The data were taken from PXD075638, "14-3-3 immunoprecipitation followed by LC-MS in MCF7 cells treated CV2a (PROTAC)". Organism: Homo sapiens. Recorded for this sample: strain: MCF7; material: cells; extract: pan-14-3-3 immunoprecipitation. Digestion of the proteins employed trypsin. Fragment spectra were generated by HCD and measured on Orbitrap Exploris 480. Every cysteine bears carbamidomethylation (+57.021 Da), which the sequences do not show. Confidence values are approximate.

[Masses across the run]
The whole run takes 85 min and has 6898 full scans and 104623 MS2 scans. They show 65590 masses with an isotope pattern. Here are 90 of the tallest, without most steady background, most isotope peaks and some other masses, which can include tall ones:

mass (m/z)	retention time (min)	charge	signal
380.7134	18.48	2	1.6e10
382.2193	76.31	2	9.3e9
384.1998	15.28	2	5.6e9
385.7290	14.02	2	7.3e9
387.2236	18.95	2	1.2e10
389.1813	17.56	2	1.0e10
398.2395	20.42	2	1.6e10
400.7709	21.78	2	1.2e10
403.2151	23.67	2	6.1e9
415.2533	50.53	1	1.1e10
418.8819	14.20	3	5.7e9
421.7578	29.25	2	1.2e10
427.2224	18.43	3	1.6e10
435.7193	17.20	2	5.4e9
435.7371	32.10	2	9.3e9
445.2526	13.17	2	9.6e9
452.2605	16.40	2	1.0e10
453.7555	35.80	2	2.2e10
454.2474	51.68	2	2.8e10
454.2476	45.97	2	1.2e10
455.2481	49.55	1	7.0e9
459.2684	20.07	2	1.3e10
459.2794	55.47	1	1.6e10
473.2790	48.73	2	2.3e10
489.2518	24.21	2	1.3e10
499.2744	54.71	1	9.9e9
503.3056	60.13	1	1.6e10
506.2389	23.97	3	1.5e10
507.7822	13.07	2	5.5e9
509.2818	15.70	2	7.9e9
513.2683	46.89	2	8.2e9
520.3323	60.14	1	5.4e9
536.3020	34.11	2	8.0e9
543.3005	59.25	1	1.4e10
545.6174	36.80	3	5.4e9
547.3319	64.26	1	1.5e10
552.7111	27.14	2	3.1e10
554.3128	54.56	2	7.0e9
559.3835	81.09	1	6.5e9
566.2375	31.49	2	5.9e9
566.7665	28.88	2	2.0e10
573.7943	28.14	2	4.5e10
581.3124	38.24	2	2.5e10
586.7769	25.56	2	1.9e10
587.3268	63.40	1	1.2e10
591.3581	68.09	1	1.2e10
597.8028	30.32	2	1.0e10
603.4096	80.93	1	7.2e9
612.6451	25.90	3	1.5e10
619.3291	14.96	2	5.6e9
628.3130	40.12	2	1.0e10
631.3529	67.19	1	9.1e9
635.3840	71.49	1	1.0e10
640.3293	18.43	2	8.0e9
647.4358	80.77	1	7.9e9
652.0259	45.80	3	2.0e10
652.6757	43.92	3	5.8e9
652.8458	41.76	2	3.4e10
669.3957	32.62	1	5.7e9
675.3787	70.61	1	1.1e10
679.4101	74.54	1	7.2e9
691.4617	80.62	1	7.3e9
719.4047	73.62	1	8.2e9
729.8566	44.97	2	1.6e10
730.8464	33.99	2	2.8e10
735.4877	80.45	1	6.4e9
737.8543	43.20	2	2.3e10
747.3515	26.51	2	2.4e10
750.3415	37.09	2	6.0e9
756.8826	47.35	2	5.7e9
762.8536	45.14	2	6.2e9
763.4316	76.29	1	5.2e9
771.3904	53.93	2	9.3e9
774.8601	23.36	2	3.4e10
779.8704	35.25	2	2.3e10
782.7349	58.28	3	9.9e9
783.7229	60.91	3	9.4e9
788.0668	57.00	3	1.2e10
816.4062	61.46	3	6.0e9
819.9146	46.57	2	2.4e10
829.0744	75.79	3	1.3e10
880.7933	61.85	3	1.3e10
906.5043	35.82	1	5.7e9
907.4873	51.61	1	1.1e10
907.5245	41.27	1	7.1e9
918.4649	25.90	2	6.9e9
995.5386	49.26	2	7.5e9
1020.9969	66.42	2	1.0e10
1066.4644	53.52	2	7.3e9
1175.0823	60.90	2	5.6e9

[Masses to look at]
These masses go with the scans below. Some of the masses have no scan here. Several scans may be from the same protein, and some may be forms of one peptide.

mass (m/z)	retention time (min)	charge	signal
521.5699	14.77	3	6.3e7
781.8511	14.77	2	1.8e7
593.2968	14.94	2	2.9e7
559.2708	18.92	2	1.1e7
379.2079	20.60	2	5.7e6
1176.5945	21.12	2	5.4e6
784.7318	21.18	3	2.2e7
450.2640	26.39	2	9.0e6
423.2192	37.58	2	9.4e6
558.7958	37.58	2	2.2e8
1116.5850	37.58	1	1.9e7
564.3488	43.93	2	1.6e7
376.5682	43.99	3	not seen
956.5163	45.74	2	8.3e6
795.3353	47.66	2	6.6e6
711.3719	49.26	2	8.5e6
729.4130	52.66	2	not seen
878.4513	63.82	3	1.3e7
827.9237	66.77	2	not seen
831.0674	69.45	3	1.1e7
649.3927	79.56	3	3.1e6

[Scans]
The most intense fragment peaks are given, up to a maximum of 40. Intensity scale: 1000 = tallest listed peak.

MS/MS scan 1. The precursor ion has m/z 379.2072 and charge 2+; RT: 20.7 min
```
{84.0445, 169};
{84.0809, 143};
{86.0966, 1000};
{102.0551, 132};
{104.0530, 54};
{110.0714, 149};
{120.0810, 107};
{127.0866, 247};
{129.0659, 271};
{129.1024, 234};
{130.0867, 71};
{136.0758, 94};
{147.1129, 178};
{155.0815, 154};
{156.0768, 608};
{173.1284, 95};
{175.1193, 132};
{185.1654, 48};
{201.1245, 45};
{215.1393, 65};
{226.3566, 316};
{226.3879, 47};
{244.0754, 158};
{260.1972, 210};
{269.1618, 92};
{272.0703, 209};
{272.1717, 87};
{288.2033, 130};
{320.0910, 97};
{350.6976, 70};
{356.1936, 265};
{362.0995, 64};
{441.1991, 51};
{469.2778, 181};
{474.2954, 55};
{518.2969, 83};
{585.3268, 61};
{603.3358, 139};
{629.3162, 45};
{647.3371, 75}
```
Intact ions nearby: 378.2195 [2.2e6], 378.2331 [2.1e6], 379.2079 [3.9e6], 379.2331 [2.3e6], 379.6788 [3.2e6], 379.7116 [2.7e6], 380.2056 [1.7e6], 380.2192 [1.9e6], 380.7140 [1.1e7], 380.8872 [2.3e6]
Interpretation: GPEVDIK
Estimated probability: 0.50
Competing matches: GPEVDLK [0.50]
From: Neuroblast differentiation-associated protein AHNAK (AHNAK, Q09666)
Assigned peaks under the best match: y1 +K (147.11), y2 +I (260.20), y4 +VD (474.30), y5 +E (603.34), y6(2+) +P (350.70), b2 +GP (155.08), y1-18 (129.10), y1-17 (130.09), y5-18 (585.33), a2 (127.09), internal PEVD (441.20), imm. E-18 (84.04), imm. K-17 (84.08), imm. L/I (86.10), imm. E (102.06)

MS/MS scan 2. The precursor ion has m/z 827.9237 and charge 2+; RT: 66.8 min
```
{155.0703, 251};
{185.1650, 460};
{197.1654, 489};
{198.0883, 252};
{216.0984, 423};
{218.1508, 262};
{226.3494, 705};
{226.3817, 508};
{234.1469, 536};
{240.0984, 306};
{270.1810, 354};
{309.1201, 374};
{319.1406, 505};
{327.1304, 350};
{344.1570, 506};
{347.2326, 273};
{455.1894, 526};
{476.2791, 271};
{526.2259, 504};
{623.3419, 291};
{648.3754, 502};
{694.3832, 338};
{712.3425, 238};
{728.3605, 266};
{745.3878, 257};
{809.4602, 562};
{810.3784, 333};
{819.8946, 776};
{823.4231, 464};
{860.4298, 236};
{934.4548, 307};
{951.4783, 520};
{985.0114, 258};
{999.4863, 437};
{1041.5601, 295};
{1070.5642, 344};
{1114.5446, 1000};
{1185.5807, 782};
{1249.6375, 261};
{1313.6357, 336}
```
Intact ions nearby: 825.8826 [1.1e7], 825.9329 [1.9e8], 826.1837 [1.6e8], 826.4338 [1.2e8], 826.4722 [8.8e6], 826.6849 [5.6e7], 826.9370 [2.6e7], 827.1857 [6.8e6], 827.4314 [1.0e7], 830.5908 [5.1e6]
Interpretation: not identified

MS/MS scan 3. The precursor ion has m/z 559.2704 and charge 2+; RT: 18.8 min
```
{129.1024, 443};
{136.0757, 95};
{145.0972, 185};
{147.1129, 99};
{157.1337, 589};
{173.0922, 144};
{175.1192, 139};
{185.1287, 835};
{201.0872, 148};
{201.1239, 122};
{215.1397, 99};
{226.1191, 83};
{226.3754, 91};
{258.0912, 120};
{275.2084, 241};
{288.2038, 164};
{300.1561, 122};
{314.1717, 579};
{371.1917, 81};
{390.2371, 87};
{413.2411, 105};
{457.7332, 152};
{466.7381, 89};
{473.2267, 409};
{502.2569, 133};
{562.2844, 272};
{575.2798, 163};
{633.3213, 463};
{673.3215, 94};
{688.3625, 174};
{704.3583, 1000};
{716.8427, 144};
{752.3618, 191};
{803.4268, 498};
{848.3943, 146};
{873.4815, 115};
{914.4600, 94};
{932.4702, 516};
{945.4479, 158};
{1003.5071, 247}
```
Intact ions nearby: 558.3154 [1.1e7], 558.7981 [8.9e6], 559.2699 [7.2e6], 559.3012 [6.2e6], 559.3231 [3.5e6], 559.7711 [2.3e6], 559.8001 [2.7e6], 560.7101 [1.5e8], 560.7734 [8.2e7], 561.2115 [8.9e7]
Interpretation: TAPCISESPR
Estimated probability: 0.99
From: GAS2-like protein 3 (GAS2L3, Q86XJ1)
Assigned peaks: y1 +R (175.12), y5 (575.28), y6 +I (688.36), y7 +C (848.39), y8 +P (945.45), y8(2+) (473.23), b2 +TA (173.09), a2 (145.10)

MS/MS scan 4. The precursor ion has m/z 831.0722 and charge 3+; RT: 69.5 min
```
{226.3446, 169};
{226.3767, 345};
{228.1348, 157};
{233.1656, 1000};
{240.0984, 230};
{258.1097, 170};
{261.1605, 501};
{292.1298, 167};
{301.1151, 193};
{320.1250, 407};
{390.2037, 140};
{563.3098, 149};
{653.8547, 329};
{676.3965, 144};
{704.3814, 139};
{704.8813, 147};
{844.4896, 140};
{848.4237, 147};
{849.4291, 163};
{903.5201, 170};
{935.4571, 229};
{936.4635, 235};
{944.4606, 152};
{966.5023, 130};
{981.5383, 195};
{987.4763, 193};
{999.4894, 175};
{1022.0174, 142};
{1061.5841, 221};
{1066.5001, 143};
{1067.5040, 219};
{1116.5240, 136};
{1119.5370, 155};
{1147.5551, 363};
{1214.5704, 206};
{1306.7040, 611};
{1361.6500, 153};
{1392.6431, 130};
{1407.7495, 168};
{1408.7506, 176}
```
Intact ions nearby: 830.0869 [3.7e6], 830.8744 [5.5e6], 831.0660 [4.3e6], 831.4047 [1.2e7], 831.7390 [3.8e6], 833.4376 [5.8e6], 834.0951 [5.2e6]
Interpretation: FLEQSSCTMTPDIHELVENIK
Estimated probability: 0.90
From: Endosomal transmembrane epsin interactor 1 (ENTREP1, Q15884)
Assigned peaks: y8 (981.54), y11 +PDI (1306.70), y11(2+) (653.85), y12 +T (1407.75), y12(2+) (704.38), y17(2+) (987.48), b2 +FL (261.16), b3 +E (390.20), a2 (233.17), y12(2+) isotope (704.88), y12 isotope (1408.75)

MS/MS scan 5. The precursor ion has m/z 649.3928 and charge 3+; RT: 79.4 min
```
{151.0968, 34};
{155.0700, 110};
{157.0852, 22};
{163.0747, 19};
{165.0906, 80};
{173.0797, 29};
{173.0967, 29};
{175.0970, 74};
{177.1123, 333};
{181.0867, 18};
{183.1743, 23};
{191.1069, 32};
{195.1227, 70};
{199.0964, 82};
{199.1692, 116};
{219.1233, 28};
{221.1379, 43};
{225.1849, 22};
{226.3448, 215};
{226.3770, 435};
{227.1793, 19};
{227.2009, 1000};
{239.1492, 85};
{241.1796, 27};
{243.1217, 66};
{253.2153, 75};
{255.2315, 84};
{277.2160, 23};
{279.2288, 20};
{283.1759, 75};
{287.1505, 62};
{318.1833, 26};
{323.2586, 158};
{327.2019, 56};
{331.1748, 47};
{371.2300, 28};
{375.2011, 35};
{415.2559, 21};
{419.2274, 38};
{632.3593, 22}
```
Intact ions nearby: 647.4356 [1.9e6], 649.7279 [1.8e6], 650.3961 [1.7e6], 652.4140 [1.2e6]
Interpretation: none found

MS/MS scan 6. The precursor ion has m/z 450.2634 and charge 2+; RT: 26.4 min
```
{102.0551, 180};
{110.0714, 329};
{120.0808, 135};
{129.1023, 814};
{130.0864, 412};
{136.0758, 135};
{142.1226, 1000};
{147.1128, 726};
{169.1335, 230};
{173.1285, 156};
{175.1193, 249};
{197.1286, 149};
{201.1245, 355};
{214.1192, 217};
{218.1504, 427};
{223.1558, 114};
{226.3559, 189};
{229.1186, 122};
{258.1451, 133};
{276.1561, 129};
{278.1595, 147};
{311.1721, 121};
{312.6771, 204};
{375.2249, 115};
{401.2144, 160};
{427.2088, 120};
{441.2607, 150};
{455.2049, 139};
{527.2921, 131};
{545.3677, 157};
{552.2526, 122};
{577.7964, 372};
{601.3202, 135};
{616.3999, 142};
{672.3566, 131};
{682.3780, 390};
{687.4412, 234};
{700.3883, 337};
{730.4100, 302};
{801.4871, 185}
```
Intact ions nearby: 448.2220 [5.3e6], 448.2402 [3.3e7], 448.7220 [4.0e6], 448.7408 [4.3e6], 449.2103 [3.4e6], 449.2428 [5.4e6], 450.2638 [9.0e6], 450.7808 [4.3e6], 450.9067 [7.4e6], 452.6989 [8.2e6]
Interpretation: KAPEVDIK
Estimated probability: 0.45
Competing matches: anything else [0.55]
From: Neuroblast differentiation-associated protein AHNAK (AHNAK, Q09666), if the peptide is right
Assigned peaks: y1 +K (147.11), y3 +DI (375.22), y6 +PEV (700.39), y1-18 (129.10), y1-17 (130.09), y6-18 (682.38), precursor-18(2+) (441.26), imm. E (102.06)

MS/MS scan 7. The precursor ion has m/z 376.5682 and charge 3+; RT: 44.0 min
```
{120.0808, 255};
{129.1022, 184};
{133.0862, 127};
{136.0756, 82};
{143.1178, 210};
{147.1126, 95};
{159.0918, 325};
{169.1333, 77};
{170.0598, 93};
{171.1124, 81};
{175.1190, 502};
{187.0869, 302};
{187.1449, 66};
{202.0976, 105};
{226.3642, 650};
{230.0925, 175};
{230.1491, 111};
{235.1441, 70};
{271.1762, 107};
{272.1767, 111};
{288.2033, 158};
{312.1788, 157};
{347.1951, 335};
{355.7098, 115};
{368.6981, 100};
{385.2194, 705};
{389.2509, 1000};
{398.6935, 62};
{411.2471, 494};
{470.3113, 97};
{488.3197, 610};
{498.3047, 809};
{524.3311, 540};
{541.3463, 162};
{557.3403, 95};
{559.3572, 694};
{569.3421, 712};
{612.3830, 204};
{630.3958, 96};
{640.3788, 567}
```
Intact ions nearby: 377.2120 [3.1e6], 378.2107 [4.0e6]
Interpretation: RLDLAAVTLR
Estimated probability: 0.99
From: Endosomal transmembrane epsin interactor 1 (ENTREP1, Q15884)
Assigned peaks: y1 +R (175.12), y2 +L (288.20), y3 +T (389.25), y4 +V (488.32), y5 +A (559.36), y6 +A (630.40), b3 +RLD (385.22), b4 +L (498.30), b5 +A (569.34), b6 +A (640.38), y2-17 (271.18), y4-18 (470.31), y5-18 (541.35), y6-18 (612.38), b6-17(2+) (312.18), internal AV-28 (143.12), internal AV (171.11)

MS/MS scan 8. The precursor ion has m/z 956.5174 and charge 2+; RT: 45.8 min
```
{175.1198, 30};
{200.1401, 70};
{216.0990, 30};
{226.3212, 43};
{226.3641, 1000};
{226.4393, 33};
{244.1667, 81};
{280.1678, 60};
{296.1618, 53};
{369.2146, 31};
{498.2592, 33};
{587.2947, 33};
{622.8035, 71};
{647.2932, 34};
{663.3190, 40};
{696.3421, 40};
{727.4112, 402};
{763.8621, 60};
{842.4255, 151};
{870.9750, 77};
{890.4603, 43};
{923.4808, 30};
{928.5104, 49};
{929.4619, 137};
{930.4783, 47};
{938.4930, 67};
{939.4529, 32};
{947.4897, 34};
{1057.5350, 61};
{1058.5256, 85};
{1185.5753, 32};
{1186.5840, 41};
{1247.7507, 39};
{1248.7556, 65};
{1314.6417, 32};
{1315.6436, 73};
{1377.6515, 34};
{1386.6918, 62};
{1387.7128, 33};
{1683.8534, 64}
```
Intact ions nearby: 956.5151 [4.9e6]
Interpretation: NLPSLAKQGASDPPTVASR at M+3
Estimated probability: 0.75
Competing matches: anything else [0.25]
From: Ladinin-1 (LAD1, O00515), if the peptide is right
Assigned peaks: y1 +R (175.12), y7 (727.41), y8 +D (842.43), y9 +S (929.46), y11 +GA (1057.54), y12 +Q (1185.58), a2 (200.14), internal GAS (216.10), internal PPT (296.16), internal PSLA (369.21), y12 isotope (1186.58)

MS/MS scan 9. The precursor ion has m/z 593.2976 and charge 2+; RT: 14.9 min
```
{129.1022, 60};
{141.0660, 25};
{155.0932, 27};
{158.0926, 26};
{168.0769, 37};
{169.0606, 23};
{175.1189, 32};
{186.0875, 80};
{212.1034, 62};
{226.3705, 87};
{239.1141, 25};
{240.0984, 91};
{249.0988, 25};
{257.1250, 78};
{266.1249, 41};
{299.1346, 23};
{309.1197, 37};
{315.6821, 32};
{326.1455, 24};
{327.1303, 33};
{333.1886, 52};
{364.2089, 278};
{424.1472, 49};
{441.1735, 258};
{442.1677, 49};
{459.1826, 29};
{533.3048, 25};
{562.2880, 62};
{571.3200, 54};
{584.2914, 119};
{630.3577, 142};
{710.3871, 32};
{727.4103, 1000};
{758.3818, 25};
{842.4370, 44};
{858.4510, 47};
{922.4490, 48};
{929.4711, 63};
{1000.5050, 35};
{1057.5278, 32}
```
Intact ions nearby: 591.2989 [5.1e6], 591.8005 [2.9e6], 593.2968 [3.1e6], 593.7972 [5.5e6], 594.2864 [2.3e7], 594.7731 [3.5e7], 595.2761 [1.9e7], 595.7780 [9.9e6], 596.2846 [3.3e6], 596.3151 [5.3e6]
Interpretation: QGASDPPTVASR
Estimated probability: 0.99
From: Ladinin-1 (LAD1, O00515)
Assigned peaks: y1 +R (175.12), y3 +AS (333.19), y5 +TV (533.30), y6 +P (630.36), y6(2+) (315.68), y7 +P (727.41), y7(2+) (364.21), y8 +D (842.44), y9 +S (929.47), y10 +A (1000.51), y11 +G (1057.53), b2 +QG (186.09), b3 +A (257.13), b5 +SD (459.18), y7-17 (710.39), b2-18 (168.08), b2-17 (169.06), b3-18 (239.11), b3-17 (240.10), b4-18 (326.15), b4-17 (327.13), b5-18 (441.17), a2 (158.09), precursor-18(2+) (584.29)

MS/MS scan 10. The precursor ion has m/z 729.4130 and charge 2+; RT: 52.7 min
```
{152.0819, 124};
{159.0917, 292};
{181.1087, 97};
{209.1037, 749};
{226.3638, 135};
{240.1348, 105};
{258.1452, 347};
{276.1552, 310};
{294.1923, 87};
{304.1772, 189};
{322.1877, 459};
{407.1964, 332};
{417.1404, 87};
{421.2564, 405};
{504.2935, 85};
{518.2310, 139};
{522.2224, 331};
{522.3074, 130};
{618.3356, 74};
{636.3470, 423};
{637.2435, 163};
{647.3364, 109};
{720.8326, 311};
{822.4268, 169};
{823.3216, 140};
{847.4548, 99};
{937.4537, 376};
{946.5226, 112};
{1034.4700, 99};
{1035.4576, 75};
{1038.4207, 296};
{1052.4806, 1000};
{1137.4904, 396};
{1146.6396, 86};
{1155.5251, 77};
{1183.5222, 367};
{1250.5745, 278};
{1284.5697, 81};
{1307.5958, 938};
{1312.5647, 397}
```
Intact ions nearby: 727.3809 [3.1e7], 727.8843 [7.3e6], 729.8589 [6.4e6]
Interpretation: TPLSIVSLPQSSTK
Estimated probability: 0.90
From: GAS2-like protein 3 (GAS2L3, Q86XJ1)
Assigned peaks: y6 (647.34), y8 +SL (847.45), y9 +V (946.52), y11 +SI (1146.64)

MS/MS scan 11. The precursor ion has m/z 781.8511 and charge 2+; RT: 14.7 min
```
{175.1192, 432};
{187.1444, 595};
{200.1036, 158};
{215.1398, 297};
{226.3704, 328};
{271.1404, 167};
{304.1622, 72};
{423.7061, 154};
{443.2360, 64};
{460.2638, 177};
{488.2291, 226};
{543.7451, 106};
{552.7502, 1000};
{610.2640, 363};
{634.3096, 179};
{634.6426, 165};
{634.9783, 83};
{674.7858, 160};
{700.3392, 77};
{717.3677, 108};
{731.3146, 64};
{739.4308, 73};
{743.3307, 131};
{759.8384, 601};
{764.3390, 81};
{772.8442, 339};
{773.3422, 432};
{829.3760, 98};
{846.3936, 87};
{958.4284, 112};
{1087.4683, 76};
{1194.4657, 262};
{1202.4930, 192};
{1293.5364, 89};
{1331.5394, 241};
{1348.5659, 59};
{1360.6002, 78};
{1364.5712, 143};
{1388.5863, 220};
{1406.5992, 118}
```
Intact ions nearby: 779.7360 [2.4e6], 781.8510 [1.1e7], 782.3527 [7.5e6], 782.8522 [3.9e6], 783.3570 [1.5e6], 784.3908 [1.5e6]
Interpretation: TLEDEEEQERER
Estimated probability: 0.99
From: Ladinin-1 (LAD1, O00515)
Assigned peaks: y1 +R (175.12), y2 +E (304.16), y3 +R (460.26), y5 +QE (717.37), y6(2+) +E (423.71), y7(2+) +E (488.23), y8(2+) +E (552.75), y9(2+) +D (610.26), y10 +E (1348.57), y10(2+) (674.79), b2 +TL (215.14), b11 (1388.59), y3-17 (443.24), y5-17 (700.34), y6-17 (829.38), y7-17 (958.43), y8-17 (1087.47), y8-18(2+) (543.75), y9-17 (1202.49), y10-17 (1331.54), a2 (187.14), precursor-18(2+) (772.84), precursor-17(2+) (773.34)

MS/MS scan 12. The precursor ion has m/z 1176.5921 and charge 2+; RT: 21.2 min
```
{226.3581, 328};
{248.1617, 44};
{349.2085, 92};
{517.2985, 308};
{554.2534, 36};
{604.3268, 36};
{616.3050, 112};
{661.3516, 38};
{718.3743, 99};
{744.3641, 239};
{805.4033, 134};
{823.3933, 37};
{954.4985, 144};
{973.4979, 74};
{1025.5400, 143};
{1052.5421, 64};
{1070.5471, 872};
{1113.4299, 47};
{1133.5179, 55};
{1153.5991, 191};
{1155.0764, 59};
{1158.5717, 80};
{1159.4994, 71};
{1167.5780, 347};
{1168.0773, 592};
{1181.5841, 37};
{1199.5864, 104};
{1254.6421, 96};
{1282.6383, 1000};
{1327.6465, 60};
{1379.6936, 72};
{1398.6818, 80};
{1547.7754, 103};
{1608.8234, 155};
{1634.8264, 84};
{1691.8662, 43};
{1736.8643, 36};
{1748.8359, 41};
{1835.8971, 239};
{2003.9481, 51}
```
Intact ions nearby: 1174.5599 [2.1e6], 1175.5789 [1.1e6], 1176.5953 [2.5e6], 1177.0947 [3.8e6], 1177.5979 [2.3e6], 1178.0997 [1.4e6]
Interpretation: RATASEQPLAQEPPASGGSPATTK
Estimated probability: 0.99
From: Ladinin-1 (LAD1, O00515)
Assigned peaks: y2 +TK (248.16), y3 +T (349.21), y5 +PA (517.30), y6 +S (604.33), y7 +G (661.35), y8 +G (718.37), y9 +S (805.40), y11 +PA (973.50), y12 +P (1070.55), y13 +E (1199.59), y14 +Q (1327.65), y15 +A (1398.68), y17 +PL (1608.82), y18 +Q (1736.86), b6 (616.31), b7 +Q (744.36), b9 +PL (954.50), b10 +A (1025.54), b11 +Q (1153.60), b12 +E (1282.64), b13 +P (1379.69), b15 +PA (1547.78), b16 +S (1634.83), b18 +GG (1748.84), b19 +S (1835.90), b21 +PA (2003.95), y12-18 (1052.54), y13-18 (1181.58), b8-18 (823.39), a12 (1254.64), precursor-18(2+) (1167.58), precursor-17(2+) (1168.08)

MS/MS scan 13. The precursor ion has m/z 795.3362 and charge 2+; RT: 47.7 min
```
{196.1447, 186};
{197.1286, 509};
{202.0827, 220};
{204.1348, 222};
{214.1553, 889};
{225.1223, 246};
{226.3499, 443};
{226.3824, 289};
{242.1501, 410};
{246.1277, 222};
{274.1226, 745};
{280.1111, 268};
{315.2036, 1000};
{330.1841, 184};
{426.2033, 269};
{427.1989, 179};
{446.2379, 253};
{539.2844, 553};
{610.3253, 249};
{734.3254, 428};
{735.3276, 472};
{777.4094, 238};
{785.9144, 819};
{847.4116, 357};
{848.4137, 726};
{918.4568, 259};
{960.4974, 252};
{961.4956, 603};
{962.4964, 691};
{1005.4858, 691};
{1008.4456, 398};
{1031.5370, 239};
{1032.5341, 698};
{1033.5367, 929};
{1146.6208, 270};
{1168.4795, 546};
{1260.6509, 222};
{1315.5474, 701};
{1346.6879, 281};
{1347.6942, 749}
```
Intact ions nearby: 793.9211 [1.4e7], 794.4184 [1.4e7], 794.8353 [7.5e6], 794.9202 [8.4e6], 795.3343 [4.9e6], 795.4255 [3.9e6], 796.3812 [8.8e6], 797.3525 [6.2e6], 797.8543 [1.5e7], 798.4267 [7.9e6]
Interpretation: ICFCCEEFQPAK at M+1
Estimated probability: 0.90
From: Endosomal transmembrane epsin interactor 1 (ENTREP1, Q15884)
Assigned peaks: y3 +PAK (315.20), y7 (848.41), y8 +C (1008.45), y9 +C (1168.48), y10 +F (1315.55), b2 +IC (274.12), a2 (246.13)

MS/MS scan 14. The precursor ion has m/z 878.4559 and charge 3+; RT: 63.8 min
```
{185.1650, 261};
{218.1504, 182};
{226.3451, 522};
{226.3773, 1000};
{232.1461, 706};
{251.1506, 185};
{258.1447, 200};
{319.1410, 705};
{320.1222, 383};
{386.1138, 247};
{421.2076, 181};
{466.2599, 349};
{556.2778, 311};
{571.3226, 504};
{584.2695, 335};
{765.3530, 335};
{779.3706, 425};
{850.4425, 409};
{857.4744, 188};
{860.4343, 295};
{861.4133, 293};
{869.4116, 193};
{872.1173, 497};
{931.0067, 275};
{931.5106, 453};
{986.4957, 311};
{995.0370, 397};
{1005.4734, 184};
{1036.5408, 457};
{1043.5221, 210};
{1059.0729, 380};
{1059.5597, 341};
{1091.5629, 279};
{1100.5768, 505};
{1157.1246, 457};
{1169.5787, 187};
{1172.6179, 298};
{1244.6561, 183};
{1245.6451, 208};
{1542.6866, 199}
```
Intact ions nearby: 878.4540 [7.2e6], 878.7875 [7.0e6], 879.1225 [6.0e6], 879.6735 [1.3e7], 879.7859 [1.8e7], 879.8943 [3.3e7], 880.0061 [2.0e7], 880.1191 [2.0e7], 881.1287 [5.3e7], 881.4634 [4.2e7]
Interpretation: QCNLQQFIQQTGAALPPPPRPDR at M+1
Estimated probability: 0.90
From: Ras association domain-containing protein 7 (RASSF7, Q02833)
Assigned peaks: y8 (931.51), y8(2+) (466.26), y16(2+) (857.47), y17(2+) +F (931.01), y18(2+) +Q (995.04), y19(2+) +Q (1059.07), b3-17 (386.11), precursor-18(3+) (872.12)

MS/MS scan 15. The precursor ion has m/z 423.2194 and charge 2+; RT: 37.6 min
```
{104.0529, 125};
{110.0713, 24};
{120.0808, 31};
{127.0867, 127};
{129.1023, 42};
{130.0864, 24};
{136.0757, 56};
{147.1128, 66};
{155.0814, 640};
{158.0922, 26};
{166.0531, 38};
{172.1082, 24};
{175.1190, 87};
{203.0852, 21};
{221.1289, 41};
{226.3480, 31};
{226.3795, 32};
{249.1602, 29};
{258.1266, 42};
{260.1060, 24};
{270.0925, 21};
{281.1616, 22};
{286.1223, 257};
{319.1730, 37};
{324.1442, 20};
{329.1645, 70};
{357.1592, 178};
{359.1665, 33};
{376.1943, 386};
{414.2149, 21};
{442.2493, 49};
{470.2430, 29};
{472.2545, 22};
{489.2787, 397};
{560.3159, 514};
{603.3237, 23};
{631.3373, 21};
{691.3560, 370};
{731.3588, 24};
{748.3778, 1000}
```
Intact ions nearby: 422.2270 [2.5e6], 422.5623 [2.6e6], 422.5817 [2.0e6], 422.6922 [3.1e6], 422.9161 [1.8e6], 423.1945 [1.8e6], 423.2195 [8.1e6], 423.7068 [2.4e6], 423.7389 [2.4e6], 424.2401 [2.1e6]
Interpretation: PGMALGSGR
Estimated probability: 0.99
From: Ladinin-1 (LAD1, O00515)
Assigned peaks: y1 +R (175.12), y3 +SG (319.17), y4 +G (376.19), y5 +L (489.28), y6 +A (560.32), y7 +M (691.36), y8 +G (748.38), b2 +PG (155.08), b3 +M (286.12), b4 +A (357.16), b5 +L (470.24), y1-17 (158.09), y4-17 (359.17), y5-17 (472.25), a2 (127.09), a3 (258.13), a4 (329.16), a5 (442.25), precursor-18(2+) (414.21), internal MA (203.09), internal GMA (260.11), imm. M (104.05)

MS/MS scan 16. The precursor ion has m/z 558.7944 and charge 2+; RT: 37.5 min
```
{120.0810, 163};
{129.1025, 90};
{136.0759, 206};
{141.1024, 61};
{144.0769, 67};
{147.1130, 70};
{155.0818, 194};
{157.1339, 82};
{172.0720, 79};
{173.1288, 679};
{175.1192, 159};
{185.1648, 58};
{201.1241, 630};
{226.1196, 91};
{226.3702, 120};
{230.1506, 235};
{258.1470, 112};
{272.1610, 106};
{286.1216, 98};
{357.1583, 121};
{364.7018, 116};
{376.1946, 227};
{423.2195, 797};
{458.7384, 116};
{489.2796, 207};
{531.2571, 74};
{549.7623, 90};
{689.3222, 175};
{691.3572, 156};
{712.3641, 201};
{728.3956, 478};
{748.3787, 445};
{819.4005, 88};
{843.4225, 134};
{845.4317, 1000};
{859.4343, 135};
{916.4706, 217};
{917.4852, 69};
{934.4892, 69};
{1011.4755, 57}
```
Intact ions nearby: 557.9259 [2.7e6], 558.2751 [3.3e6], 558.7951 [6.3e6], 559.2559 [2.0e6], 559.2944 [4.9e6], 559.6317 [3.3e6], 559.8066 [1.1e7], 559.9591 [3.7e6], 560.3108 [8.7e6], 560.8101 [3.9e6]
Compared with scan 15, the neutral mass is about 271.15 Da heavier. The two peak together, so the shorter may have broken off the longer in the ion source. Recurring here: scan 15's y1, y4, y5, y7 and y8.
Interpretation: SLAPGMALGSGR
Estimated probability: 0.99
From: Ladinin-1 (LAD1, O00515)
Assigned peaks: y1 +R (175.12), y4 +GSG (376.19), y5 +L (489.28), y7 +MA (691.36), y8 +G (748.38), y9 +P (845.43), y9(2+) (423.22), y10 +A (916.47), y10(2+) (458.74), b2 +SL (201.12), b3 +A (272.16), a2 (173.13), internal PG (155.08), internal APG (226.12), internal LGS (258.15), internal PGM (286.12), internal APGM (357.16)

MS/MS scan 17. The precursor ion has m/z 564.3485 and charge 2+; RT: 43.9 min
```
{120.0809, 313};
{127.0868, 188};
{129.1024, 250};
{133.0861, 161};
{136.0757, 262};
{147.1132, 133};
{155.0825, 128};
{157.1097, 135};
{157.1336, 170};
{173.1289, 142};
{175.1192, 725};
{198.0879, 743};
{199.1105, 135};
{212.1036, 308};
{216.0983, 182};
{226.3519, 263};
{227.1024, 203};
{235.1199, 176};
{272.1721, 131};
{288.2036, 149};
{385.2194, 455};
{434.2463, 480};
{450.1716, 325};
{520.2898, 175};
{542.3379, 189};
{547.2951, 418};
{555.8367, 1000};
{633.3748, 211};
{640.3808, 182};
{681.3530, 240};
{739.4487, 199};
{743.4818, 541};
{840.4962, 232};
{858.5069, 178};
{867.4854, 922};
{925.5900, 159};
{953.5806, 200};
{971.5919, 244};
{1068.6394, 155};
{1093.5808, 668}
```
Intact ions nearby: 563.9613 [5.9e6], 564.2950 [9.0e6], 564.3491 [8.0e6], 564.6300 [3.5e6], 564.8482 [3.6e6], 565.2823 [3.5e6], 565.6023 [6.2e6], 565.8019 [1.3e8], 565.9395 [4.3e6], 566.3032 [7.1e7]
The same neutral mass as scan 7, at another charge and at about the same time. Recurring here: scan 7's b3, b6, y1 and y2.
Interpretation: RLDLAAVTLR
Estimated probability: 0.99
From: Endosomal transmembrane epsin interactor 1 (ENTREP1, Q15884)
Assigned peaks: y1 +R (175.12), y2 +L (288.20), y7 (743.48), y8 +D (858.51), y9 +L (971.59), b3 +RLD (385.22), b6 +LAA (640.38), b7 +V (739.45), b8 +T (840.50), b9 +L (953.58), y1-18 (157.11), a9 (925.59), precursor-17(2+) (555.84)

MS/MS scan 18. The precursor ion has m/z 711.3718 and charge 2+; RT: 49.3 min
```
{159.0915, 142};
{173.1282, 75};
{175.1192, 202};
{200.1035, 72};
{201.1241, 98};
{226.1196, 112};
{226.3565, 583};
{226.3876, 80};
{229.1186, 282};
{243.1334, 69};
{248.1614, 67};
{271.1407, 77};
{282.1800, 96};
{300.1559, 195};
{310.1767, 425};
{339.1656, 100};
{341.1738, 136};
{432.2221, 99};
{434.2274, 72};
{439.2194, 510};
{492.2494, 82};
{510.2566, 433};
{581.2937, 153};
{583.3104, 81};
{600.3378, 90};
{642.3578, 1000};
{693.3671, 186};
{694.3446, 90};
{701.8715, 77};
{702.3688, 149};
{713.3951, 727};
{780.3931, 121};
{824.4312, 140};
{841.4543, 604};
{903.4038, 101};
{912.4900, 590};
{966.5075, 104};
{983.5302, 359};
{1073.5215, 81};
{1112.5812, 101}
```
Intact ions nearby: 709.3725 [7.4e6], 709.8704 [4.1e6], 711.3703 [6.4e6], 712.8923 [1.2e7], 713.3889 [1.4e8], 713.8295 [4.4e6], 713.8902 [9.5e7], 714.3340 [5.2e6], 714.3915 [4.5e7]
Interpretation: [-17.0265]-QVVEAAQAPIQER
Estimated probability: 0.99
From: Ladinin-1 (LAD1, O00515)
Assigned peaks: y1 +R (175.12), y3 +QE (432.22), y5 +PI (642.36), y6 +A (713.40), y7 +Q (841.45), y8 +A (912.49), y9 +A (983.53), y10 +E (1112.58), b3 +[-17.0265]-QVV (310.18), b4 +E (439.22), b5 +A (510.26), b6 +A (581.29), b8 +QA (780.39), y7-17 (824.43), y9-17 (966.51), b5-18 (492.25), a3 (282.18), precursor-18(2+) (702.37), internal AQ (200.10), internal VE-28 (201.12), internal VE (229.12), internal AAQ (271.14), internal VEA (300.16)

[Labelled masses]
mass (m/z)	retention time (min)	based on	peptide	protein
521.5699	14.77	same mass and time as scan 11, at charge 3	TLEDEEEQERER	LAD1
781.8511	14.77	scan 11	TLEDEEEQERER	LAD1
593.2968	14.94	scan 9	QGASDPPTVASR	LAD1
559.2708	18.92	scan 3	TAPCISESPR	GAS2L3
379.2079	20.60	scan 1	GPEVDIK (I or L uncertain)	AHNAK
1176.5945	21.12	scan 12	RATASEQPLAQEPPASGGSPATTK	LAD1
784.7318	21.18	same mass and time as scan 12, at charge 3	RATASEQPLAQEPPASGGSPATTK	LAD1
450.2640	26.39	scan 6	KAPEVDIK (only a guess)	AHNAK, if the peptide is right
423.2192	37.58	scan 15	PGMALGSGR	LAD1
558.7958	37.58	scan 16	SLAPGMALGSGR	LAD1
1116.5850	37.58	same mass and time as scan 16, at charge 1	SLAPGMALGSGR	LAD1
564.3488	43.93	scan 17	RLDLAAVTLR	ENTREP1
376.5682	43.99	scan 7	RLDLAAVTLR	ENTREP1
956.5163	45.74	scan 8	NLPSLAKQGASDPPTVASR at M+3 (uncertain)	LAD1, if the peptide is right
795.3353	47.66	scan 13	ICFCCEEFQPAK at M+1	ENTREP1
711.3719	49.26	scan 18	[-17.0265]-QVVEAAQAPIQER	LAD1
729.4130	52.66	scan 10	TPLSIVSLPQSSTK	GAS2L3
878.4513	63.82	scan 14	QCNLQQFIQQTGAALPPPPRPDR at M+1	RASSF7
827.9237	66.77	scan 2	no label	-
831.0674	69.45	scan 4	FLEQSSCTMTPDIHELVENIK	ENTREP1
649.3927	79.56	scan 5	no label	-

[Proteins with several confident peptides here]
- Scans 3 and 10: 2 peptides of GAS2-like protein 3 (GAS2L3, Q86XJ1). These scans cover residues 424-433 and 611-624 of its 694 residues.
- Scans 4, 7, 13 and 17: 3 peptides of Endosomal transmembrane epsin interactor 1 (ENTREP1, Q15884). These scans cover residues 49-60, 301-310 and 341-361 of its 450 residues.
- Scans 9, 11, 12, 15, 16 and 18: 6 peptides of Ladinin-1 (LAD1, O00515). These scans cover residues 19-30, 100-112, 242-253, 283-306 and 324-335 of its 517 residues. Scan 8 may belong here too.